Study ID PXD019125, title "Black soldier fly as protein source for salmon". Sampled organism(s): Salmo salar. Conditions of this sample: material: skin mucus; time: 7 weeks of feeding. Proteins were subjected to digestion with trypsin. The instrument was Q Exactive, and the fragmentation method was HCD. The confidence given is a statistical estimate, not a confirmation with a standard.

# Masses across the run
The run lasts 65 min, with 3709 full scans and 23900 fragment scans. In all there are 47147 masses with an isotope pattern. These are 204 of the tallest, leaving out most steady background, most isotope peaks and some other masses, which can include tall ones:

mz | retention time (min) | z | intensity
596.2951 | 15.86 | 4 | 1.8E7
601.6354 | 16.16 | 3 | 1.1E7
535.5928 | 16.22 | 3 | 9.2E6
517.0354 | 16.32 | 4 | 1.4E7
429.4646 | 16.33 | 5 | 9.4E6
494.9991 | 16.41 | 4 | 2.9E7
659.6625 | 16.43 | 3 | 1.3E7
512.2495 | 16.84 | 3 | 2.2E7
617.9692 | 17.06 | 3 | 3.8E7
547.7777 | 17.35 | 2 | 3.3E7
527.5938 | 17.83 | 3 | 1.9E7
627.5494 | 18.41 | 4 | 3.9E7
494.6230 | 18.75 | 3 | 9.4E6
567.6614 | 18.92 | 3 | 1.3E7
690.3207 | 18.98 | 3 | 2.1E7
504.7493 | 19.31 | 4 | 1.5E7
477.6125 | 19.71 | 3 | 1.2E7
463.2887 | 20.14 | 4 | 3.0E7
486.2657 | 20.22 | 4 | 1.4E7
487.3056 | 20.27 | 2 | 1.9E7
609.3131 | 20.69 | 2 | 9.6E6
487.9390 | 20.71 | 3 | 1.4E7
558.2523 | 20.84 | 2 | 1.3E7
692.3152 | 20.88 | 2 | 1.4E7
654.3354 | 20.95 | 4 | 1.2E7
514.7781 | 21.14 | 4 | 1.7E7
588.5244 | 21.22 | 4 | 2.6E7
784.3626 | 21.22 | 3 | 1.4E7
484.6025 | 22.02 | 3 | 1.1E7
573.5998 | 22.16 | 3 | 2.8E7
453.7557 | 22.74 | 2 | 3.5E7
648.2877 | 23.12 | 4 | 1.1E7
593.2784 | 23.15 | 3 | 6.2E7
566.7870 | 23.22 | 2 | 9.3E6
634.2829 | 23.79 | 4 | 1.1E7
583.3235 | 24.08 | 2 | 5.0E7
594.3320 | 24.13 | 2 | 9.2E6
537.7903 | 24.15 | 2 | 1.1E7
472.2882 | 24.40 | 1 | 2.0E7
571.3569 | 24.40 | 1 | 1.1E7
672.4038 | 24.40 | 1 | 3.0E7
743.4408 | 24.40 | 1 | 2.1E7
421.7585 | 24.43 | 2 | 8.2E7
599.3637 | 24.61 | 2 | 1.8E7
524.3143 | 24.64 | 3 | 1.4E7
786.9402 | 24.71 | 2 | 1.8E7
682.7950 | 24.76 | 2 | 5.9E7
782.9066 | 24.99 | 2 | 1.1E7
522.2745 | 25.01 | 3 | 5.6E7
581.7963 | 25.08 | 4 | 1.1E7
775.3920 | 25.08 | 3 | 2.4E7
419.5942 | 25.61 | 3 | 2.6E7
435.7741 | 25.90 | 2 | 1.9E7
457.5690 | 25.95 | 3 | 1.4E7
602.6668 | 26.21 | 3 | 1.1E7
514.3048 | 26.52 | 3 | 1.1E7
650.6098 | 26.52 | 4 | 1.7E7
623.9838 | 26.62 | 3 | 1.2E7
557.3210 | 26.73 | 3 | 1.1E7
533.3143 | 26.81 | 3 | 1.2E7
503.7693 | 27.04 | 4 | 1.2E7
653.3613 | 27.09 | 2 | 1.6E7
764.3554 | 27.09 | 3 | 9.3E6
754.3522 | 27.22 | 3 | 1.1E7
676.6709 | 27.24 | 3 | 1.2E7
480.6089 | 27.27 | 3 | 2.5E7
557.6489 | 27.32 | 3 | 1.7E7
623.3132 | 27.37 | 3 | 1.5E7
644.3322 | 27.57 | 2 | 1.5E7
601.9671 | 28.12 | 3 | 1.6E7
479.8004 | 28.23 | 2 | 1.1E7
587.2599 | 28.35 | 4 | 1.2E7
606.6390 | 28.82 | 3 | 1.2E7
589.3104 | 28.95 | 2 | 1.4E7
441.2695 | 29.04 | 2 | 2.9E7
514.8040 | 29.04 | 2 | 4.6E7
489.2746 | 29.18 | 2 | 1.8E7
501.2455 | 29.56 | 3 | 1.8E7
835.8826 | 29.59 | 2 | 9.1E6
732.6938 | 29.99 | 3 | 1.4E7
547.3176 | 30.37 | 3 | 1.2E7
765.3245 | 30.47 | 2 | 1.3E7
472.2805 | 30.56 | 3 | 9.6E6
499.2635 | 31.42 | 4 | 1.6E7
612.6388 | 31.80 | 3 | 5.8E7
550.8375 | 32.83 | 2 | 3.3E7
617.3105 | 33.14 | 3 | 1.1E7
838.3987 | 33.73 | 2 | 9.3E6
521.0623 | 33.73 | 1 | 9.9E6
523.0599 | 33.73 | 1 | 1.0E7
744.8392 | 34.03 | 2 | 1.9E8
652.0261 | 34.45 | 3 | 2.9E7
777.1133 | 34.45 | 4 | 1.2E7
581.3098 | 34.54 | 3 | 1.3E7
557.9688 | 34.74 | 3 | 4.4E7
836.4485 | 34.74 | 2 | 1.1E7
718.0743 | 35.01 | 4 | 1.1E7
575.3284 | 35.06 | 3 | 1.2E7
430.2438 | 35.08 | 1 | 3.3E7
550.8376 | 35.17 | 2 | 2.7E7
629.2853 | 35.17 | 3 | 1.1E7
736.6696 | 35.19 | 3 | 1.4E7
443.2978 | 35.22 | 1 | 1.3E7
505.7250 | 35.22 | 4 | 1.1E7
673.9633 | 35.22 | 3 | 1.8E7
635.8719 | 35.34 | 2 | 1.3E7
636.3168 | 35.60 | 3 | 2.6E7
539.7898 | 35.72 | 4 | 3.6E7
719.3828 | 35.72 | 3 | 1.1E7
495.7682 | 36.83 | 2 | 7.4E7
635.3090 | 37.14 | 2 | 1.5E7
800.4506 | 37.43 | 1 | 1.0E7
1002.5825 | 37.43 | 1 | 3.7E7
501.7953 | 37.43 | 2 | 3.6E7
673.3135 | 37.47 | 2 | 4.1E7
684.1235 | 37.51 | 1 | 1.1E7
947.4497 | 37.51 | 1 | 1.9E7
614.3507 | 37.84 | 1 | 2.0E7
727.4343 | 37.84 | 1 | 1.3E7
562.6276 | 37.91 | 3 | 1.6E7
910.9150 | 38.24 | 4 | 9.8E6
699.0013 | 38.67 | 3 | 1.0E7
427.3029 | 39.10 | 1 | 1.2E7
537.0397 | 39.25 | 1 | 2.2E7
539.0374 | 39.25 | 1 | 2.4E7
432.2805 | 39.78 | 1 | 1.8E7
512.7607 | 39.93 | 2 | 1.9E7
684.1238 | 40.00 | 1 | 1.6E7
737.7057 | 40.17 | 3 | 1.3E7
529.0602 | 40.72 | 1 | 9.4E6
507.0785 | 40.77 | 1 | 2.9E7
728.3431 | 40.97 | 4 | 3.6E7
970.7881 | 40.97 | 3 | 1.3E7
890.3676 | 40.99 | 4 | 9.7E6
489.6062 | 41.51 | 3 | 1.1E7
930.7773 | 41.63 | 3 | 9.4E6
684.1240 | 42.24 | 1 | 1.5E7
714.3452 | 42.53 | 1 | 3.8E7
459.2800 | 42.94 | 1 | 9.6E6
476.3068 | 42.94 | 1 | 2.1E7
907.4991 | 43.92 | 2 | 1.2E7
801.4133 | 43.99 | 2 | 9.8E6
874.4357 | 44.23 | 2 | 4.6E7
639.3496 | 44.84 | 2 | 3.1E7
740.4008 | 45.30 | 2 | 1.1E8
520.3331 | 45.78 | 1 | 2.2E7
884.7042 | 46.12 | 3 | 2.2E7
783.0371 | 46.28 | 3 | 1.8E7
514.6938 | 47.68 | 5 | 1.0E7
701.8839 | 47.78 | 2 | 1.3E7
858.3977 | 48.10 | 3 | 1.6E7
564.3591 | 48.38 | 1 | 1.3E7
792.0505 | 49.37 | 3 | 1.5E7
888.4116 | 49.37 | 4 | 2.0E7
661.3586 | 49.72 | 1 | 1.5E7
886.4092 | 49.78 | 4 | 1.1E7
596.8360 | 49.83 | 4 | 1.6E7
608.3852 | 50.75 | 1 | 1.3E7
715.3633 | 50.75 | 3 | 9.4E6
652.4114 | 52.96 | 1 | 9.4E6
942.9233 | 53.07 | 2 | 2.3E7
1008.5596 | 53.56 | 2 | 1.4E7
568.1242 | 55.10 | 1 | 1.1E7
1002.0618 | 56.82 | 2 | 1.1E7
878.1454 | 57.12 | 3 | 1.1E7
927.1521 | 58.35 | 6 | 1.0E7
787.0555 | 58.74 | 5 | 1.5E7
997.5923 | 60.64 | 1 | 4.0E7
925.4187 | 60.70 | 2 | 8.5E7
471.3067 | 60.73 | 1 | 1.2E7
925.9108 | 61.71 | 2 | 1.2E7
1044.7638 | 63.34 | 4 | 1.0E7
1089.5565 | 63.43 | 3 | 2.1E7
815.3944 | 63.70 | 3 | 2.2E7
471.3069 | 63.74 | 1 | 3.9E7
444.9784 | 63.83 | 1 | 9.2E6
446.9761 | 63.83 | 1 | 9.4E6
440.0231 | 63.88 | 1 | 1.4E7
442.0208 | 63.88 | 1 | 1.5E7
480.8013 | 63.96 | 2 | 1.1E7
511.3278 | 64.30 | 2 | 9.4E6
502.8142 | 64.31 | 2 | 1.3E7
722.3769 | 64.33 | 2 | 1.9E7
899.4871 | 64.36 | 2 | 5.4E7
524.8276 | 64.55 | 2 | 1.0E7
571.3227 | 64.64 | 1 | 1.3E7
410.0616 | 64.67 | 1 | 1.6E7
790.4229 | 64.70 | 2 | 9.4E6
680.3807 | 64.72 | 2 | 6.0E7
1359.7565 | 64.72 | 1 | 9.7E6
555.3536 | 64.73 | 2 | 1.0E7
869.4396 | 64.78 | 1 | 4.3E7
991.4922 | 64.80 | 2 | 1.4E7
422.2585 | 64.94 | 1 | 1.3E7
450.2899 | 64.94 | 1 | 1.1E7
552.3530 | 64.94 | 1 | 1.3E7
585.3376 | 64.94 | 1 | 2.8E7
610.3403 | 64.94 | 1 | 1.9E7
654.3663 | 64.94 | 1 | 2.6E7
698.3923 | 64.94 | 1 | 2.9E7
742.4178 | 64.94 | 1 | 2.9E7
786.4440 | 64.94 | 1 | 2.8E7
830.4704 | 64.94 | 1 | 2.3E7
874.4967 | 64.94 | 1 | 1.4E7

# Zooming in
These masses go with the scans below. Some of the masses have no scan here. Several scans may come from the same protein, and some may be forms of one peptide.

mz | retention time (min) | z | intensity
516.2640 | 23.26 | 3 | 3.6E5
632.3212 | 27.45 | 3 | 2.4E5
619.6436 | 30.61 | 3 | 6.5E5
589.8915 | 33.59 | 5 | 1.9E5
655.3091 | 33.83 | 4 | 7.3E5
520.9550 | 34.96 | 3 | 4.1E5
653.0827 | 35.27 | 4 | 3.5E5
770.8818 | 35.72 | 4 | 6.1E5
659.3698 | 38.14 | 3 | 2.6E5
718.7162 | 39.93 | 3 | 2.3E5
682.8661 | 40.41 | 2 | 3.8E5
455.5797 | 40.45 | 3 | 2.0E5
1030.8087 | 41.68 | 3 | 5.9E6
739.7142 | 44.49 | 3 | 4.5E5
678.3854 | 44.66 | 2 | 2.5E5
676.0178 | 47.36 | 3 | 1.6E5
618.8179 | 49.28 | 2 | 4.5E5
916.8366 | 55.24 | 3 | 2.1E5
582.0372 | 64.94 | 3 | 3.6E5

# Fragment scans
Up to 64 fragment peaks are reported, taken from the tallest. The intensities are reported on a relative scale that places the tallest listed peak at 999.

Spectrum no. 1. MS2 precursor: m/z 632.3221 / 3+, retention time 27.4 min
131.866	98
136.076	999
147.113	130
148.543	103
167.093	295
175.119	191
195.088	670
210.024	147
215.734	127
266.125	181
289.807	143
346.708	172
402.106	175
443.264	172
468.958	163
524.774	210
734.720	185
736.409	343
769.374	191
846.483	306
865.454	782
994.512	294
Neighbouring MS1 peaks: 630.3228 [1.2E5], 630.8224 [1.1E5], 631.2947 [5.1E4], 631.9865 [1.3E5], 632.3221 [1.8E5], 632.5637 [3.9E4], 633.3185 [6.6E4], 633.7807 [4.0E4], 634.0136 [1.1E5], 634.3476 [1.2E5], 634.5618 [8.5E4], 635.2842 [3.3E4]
Ions assigned:
y1	147.11
y6	736.41
y7	865.45
b2	195.09
b3	266.13
a2	167.09
Y immonium	136.08
Candidate: GHAYSITGLEEVNYRGK selected as M+1 [very likely]
Protein: Calpain-9 (LOC106587445, A0A1S3PUI5)

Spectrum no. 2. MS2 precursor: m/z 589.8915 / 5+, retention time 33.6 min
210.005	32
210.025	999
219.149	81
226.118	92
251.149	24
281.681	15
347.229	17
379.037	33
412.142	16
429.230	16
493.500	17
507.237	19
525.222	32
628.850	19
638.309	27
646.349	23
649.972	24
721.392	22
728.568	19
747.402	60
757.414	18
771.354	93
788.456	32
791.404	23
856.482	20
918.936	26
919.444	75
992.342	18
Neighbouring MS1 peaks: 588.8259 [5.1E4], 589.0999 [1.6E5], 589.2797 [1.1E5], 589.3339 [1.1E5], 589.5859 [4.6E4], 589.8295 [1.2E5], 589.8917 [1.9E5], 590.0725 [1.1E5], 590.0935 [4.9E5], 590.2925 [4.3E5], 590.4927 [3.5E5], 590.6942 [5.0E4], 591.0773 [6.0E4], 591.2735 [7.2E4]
Ions assigned:
y3	347.23
y15++	918.94
b6	771.35
a2	219.15
Candidate: FVIHC[Carbamidomethyl]NIPQWGSEKC[Carbamidomethyl]EDQLEKTVK [toss-up]
Protein: Core histone macro-H2A (H2AW, B9EN25), if the peptide is right

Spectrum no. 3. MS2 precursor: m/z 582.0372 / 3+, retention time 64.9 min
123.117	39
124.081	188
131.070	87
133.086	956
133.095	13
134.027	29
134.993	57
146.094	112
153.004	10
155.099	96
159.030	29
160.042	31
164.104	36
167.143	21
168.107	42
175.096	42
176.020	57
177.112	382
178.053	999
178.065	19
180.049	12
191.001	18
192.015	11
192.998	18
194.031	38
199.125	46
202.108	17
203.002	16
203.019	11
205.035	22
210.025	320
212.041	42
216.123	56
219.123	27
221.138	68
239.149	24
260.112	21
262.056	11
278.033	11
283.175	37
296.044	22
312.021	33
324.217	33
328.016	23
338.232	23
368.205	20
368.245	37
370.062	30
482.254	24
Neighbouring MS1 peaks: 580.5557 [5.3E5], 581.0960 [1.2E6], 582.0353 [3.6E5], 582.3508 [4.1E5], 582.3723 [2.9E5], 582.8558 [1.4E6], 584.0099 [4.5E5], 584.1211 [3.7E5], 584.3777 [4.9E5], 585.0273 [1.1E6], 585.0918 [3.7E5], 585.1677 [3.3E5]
Ions assigned: no assignments
Candidate: MLLVLGRRVLLSFVK [toss-up]
Protein: Aminopeptidase (LOC106564746, A0A1S3L7T3), if the peptide is right

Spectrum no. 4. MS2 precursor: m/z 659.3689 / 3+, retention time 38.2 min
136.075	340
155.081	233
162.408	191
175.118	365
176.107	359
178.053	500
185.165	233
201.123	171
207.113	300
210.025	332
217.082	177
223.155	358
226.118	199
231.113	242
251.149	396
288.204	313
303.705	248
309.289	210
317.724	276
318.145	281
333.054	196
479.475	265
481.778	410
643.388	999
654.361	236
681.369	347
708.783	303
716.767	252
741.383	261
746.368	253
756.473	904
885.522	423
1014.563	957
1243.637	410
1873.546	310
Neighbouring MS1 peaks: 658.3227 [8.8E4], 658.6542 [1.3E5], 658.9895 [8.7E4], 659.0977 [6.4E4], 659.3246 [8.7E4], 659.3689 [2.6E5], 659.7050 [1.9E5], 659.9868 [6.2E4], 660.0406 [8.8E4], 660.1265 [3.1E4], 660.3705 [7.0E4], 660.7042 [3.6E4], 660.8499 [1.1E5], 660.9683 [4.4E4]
Ions assigned:
y1	175.12
y2	288.20
y5	643.39
y6	756.47
y7	885.52
y8	1014.56
y10	1243.64
b2	251.15
b9++	481.78
a2	223.16
Candidate: HIKLAVANDEELNQLLR [near certain]
Protein: Core histone macro-H2A (H2AW, B9EN25)

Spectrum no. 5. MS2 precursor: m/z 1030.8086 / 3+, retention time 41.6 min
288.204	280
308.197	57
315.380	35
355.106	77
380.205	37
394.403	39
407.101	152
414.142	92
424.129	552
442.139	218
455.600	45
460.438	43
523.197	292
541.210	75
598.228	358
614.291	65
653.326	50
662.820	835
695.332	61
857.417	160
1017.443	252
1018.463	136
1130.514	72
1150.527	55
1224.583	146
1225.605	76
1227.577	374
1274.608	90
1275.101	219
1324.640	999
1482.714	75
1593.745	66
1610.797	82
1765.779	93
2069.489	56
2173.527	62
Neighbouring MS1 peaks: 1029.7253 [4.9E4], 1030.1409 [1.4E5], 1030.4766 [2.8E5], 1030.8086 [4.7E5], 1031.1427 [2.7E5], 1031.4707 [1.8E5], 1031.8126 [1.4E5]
Ions assigned: no assignments
Candidate: no confident match

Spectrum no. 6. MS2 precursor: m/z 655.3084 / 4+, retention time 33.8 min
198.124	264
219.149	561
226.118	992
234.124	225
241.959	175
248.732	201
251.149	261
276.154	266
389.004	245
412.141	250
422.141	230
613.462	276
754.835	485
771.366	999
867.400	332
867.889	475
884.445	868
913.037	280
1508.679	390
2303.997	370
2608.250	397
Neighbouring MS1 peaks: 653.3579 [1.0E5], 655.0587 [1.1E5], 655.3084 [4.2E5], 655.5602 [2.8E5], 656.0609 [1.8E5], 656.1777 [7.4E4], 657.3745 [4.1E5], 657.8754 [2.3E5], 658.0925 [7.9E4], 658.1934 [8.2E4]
Ions assigned:
y2	276.15
y12	1508.68
y12++	754.84
y14++	867.40
b6	771.37
b7	884.45
a2	219.15
int. PQ-CO	198.12
int. PQ	226.12
int. IH	251.15
int. HC[Carbamidomethyl]N	412.14
Candidate: FVIHC[Carbamidomethyl]NIPQWGSEKC[Carbamidomethyl]EDQLEK selected as M+1 [toss-up]
Protein: Core histone macro-H2A (H2AW, B9EN25), if the peptide is right

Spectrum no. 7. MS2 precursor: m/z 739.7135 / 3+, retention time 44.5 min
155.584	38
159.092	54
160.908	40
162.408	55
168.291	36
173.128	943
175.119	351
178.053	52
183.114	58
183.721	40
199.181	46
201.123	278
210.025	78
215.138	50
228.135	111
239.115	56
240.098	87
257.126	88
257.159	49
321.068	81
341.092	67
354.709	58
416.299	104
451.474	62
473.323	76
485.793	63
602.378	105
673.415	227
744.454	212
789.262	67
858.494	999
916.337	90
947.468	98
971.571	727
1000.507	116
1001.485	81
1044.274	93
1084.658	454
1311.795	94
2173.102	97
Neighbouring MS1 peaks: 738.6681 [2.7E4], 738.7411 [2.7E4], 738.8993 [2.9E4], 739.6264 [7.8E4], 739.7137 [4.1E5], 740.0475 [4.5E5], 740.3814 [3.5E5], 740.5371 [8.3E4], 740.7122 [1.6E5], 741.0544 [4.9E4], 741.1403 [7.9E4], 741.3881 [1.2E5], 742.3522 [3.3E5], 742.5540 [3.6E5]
Ions assigned:
y1	175.12
y3	416.30
y4	602.38
y5	673.42
y6	744.45
y7	858.49
y8	971.57
y9	1084.66
y11	1311.80
b2	201.12
y16-NH3++	1000.51
b2-H2O	183.11
a2	173.13
int. VQ	228.14
int. QQ	257.13
int. C[Carbamidomethyl]C[Carbamidomethyl]	321.07
W immonium	159.09
Candidate: TVQQC[Carbamidomethyl]C[Carbamidomethyl]ENILLNAAWLKR [near certain]
Protein: Aminopeptidase (LOC106564746, A0A1S3L7T3)

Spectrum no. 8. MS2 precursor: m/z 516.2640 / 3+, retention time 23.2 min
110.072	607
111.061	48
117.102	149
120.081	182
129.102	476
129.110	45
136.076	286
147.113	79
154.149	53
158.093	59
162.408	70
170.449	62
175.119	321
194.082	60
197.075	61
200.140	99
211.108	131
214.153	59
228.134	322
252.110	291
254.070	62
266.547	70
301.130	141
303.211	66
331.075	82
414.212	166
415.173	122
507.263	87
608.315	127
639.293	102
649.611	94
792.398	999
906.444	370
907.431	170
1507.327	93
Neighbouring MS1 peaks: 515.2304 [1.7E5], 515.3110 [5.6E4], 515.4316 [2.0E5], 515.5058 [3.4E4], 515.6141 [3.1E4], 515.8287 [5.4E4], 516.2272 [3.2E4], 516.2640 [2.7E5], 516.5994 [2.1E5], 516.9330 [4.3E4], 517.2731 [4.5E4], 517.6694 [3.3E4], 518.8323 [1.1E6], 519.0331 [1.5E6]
Ions assigned:
y1	175.12
y4	507.26
y5	608.32
y7	792.40
y8	906.44
b2	228.13
y1-NH3	158.09
b2-NH3	211.11
a2	200.14
int. HN	252.11
int. YH	301.13
int. IYH	414.21
int. YHN	415.17
H immonium	110.07
F immonium	120.08
Y immonium	136.08
Candidate: VQIYHNPSTNAFR [very likely]
Protein: Vasodilator-stimulated phosphoprotein (VASP, B5X8V4)

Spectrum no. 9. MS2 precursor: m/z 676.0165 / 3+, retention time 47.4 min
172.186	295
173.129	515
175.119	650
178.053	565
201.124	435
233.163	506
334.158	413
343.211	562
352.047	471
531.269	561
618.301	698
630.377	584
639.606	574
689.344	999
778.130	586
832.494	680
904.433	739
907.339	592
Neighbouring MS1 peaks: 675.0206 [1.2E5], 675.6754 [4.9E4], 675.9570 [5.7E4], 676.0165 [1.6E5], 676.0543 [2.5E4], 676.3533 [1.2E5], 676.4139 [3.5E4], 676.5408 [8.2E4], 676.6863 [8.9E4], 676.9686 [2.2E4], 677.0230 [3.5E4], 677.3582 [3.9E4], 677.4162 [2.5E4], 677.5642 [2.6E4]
Ions assigned:
y1	175.12
y3	343.21
y5	531.27
y6	618.30
y7	689.34
y9	904.43
Candidate: AQGPLEVASVAVSQASGMPAR [very likely]
Protein: Core histone macro-H2A (H2AW, B9EN25)

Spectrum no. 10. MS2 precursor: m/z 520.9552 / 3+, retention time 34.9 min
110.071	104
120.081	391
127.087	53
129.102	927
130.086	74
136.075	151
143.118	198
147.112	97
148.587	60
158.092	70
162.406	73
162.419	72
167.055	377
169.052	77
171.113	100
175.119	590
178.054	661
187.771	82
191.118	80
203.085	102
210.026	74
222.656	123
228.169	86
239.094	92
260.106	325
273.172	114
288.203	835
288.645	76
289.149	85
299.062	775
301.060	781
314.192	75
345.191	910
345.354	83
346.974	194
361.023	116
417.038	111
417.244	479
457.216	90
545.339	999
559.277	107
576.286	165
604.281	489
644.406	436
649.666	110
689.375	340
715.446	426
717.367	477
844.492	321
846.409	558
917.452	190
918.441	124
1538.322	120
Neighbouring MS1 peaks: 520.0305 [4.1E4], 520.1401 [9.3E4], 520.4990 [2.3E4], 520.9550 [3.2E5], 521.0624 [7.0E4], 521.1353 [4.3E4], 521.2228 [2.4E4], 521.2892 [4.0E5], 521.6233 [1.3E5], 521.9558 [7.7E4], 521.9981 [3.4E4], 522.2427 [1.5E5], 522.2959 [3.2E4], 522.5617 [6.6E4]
Ions assigned:
y1	175.12
y2	288.20
y3	417.24
y4	545.34
y4++	273.17
y5	644.41
y6	715.45
y7	844.49
b5	457.22
b6	604.28
b7	717.37
b8	846.41
b9	917.45
y5-NH3++	314.19
a3	158.09
a6	576.29
a7	689.38
int. AV-CO	143.12
int. AV	171.11
int. VK	228.17
F immonium	120.08
Candidate: AGGRDFLEAVKELR [near certain]
Protein: Core histone macro-H2A (H2AW, B9EN25)

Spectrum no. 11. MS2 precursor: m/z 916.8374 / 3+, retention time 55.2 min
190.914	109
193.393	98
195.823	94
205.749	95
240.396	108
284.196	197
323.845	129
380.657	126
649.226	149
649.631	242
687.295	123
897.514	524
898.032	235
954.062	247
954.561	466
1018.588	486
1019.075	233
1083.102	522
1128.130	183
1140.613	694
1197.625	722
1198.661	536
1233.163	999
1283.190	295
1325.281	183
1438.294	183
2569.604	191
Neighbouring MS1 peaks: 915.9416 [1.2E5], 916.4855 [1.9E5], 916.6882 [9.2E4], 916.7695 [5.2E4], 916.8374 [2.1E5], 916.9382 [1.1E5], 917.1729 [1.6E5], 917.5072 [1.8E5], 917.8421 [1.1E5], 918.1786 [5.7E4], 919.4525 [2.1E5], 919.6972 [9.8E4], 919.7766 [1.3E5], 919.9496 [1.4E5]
Ions assigned:
y17++	897.51
y18++	954.06
y19++	1018.59
y20++	1083.10
y21++	1140.61
y22++	1197.63
y23++	1233.16
b3	284.20
y18++ M+1	954.56
Candidate: LAVANDEELNQLLRGVTISNGGVLPR [very likely]
Protein: Core histone macro-H2A (H2AW, B9EN25)

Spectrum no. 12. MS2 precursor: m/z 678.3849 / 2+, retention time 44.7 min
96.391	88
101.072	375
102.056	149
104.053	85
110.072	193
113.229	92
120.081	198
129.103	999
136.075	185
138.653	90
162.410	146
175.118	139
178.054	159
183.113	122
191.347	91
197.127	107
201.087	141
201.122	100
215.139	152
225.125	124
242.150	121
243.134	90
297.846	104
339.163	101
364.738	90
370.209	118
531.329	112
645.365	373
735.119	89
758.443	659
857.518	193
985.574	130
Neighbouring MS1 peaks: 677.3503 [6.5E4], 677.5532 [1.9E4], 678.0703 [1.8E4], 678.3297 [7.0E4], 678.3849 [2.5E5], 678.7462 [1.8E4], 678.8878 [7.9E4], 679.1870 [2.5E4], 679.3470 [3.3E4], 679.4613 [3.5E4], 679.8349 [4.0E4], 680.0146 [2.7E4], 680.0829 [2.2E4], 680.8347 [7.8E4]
Ions assigned:
y1	175.12
y5	531.33
y6	645.37
y7	758.44
y8	857.52
y9	985.57
b2	243.13
b2-H2O	225.13
a1	102.06
a2	215.14
int. LQQ	370.21
Q immonium	101.07
Candidate: ELQQVLNGVLSR [near certain]
Protein: Calpain-9 (LOC106587445, A0A1S3PUI5)

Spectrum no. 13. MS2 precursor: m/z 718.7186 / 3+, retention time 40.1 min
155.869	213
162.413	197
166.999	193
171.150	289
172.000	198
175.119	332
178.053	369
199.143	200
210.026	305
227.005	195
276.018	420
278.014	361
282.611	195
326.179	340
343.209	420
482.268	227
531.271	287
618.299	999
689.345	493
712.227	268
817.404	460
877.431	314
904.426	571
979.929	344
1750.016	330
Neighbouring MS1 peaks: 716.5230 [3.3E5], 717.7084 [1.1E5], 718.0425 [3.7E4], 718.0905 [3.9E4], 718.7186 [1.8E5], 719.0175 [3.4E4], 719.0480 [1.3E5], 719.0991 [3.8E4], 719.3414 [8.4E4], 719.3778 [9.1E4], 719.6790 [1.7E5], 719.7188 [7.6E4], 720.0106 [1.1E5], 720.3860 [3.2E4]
Relative to scan 9, the neutral mass is about 128.11 Da heavier. Shared peaks include scan 9's y1, y3, y5, y6, y7 and y9.
Ions assigned:
y1	175.12
y3	343.21
y5	531.27
y6	618.30
y7	689.35
y8	817.40
y9	904.43
b5	482.27
y3-NH3	326.18
Candidate: KAQGPLEVASVAVSQASGMPAR [very likely]
Protein: Core histone macro-H2A (H2AW, B9EN25)

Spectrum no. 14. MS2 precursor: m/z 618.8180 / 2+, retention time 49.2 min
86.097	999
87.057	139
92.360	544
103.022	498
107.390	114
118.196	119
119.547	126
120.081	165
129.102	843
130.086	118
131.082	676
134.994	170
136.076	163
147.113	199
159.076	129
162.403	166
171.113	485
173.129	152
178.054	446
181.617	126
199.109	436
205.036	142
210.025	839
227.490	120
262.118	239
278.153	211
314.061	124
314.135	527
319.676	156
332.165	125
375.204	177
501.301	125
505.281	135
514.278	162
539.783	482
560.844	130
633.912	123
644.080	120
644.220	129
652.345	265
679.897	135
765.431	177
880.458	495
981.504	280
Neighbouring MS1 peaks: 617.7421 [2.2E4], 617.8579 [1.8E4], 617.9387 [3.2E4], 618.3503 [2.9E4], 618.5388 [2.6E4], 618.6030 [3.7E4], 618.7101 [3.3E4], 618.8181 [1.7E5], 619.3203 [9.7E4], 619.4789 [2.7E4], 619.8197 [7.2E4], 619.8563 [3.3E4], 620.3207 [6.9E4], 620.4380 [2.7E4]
Ions assigned:
y1	147.11
y2	278.15
y4	505.28
y5	652.35
y6	765.43
y7	880.46
y8	981.50
y9++	539.78
b2	159.08
y1-H2O	129.10
y1-NH3	130.09
a2	131.08
int. PTD	314.14
int. LFN	375.20
L/I immonium	86.10
N immonium	87.06
F immonium	120.08
Candidate: SAPTDLFNIMK [near certain]
Protein: Calpain-9 (LOC106587445, A0A1S3PUI5)

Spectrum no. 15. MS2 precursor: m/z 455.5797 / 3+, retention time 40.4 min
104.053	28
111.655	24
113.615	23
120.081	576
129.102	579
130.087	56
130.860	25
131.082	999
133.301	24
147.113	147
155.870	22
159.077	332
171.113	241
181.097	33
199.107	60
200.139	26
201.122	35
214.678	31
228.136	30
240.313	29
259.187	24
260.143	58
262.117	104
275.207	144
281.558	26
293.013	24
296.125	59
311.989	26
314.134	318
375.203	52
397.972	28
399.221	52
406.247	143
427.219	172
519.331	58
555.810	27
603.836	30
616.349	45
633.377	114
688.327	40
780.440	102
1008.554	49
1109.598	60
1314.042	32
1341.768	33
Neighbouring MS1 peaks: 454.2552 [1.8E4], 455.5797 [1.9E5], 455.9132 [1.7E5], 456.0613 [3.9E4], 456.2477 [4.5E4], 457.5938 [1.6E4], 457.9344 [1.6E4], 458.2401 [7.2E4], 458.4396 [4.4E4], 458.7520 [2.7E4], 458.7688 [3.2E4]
Against scan 14, this peptide measures about 128.10 Da heavier. The peaks in common include scan 14's b2 and y1. Moved by the same mass: that scan's y2 to 406.25 (y3 here), y4 to 633.38 (y5 here), y5 to 780.44 (y6 here), y7 to 1008.55 (y8 here), y8 to 1109.60 (y9 here).
Ions assigned:
y1	147.11
y2	275.21
y3	406.25
y4	519.33
y5	633.38
y6	780.44
y8	1008.55
y9	1109.60
y10++	603.84
b2	159.08
y1-H2O	129.10
y1-NH3	130.09
y5-NH3	616.35
a2	131.08
a3	228.14
int. PT-CO	171.11
int. PT-H2O	181.10
int. PT	199.11
int. MK	260.14
int. FN	262.12
int. PTD-H2O	296.13
int. PTD	314.13
int. LFN	375.20
int. PTDL	427.22
int. PTDLFN	688.33
M immonium	104.05
F immonium	120.08
Candidate: SAPTDLFNIMKK [near certain]
Protein: Calpain-9 (LOC106587445, A0A1S3PUI5)

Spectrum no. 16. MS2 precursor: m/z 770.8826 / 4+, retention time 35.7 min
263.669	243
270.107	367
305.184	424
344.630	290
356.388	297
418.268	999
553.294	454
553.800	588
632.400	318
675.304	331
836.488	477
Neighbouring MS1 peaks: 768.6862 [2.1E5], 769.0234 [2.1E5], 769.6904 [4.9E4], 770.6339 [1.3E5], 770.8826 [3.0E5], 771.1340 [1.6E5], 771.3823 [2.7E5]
Ions assigned:
y3	305.18
y4	418.27
y6	632.40
y8	836.49
y11++	553.29
b6	675.30
int. DGP	270.11
y11++ M+1	553.80
Candidate: KSTENDKEAVVANSTVEDGPGDGFTILSAK selected as M+1 [toss-up]
Protein: Core histone macro-H2A (H2AW, B9EN25), if the peptide is right

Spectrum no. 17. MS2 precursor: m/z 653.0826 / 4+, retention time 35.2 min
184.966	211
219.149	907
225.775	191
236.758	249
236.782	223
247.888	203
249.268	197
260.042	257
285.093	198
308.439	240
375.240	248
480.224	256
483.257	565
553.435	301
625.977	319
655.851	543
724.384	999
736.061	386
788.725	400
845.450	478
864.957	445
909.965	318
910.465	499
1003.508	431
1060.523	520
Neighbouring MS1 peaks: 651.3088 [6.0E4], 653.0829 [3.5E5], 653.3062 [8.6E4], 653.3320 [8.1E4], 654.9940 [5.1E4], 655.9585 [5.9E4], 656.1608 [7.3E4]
Ions assigned:
y11++	655.85
y12++	724.38
y12+++	483.26
y14++	845.45
y15++	909.97
b3	375.24
a2	219.15
y15++ M+1	910.47
Candidate: FVKDNWEELHNRYQGGFLISR selected as M+1 [very likely]
Protein: Aminopeptidase (LOC106564746, A0A1S3L7T3)

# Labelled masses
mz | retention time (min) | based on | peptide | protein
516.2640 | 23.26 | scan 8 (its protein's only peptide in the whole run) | VQIYHNPSTNAFR | VASP (rests on one peptide)
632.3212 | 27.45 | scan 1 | GHAYSITGLEEVNYRGK selected as M+1 | Calpain-9 (A0A1S3PUI5)
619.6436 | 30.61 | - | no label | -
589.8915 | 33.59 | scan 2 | FVIHC[Carbamidomethyl]NIPQWGSEKC[Carbamidomethyl]EDQLEKTVK (uncertain) | H2AW, if the peptide is right
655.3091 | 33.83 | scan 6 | FVIHC[Carbamidomethyl]NIPQWGSEKC[Carbamidomethyl]EDQLEK selected as M+1 (uncertain) | H2AW, if the peptide is right
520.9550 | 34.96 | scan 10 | AGGRDFLEAVKELR | H2AW
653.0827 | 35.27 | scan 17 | FVKDNWEELHNRYQGGFLISR selected as M+1 | Aminopeptidase (A0A1S3L7T3)
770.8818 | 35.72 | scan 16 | KSTENDKEAVVANSTVEDGPGDGFTILSAK selected as M+1 (uncertain) | H2AW, if the peptide is right
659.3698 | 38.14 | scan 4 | HIKLAVANDEELNQLLR | H2AW
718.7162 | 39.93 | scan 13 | KAQGPLEVASVAVSQASGMPAR | H2AW
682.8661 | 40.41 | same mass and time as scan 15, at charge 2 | SAPTDLFNIMKK | Calpain-9 (A0A1S3PUI5)
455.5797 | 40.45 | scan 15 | SAPTDLFNIMKK | Calpain-9 (A0A1S3PUI5)
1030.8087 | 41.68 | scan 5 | no label | -
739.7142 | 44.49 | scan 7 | TVQQC[Carbamidomethyl]C[Carbamidomethyl]ENILLNAAWLKR | Aminopeptidase (A0A1S3L7T3)
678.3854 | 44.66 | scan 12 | ELQQVLNGVLSR | Calpain-9 (A0A1S3PUI5)
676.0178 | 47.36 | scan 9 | AQGPLEVASVAVSQASGMPAR | H2AW
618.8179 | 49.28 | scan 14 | SAPTDLFNIMK | Calpain-9 (A0A1S3PUI5)
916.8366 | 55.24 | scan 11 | LAVANDEELNQLLRGVTISNGGVLPR | H2AW
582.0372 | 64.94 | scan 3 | MLLVLGRRVLLSFVK (uncertain) | Aminopeptidase (A0A1S3L7T3), if the peptide is right

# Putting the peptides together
- Scans 1, 12, 14 and 15: 4 peptides of Calpain-9 (LOC106587445, A0A1S3PUI5). These scans cover residues 197-208, 239-255 and 527-538 of its 676 residues.
- Scans 4, 9, 10, 11 and 13: 5 peptides of Core histone macro-H2A (H2AW, B9EN25). These scans cover residues 80-108 and 235-270 of its 371 residues. Scans 2, 6 and 16 may belong here too.
- Scans 7 and 17: 2 peptides of Aminopeptidase (LOC106564746, A0A1S3L7T3). These scans cover residues 852-872 and 905-922 of its 939 residues. Scan 3 may belong here too.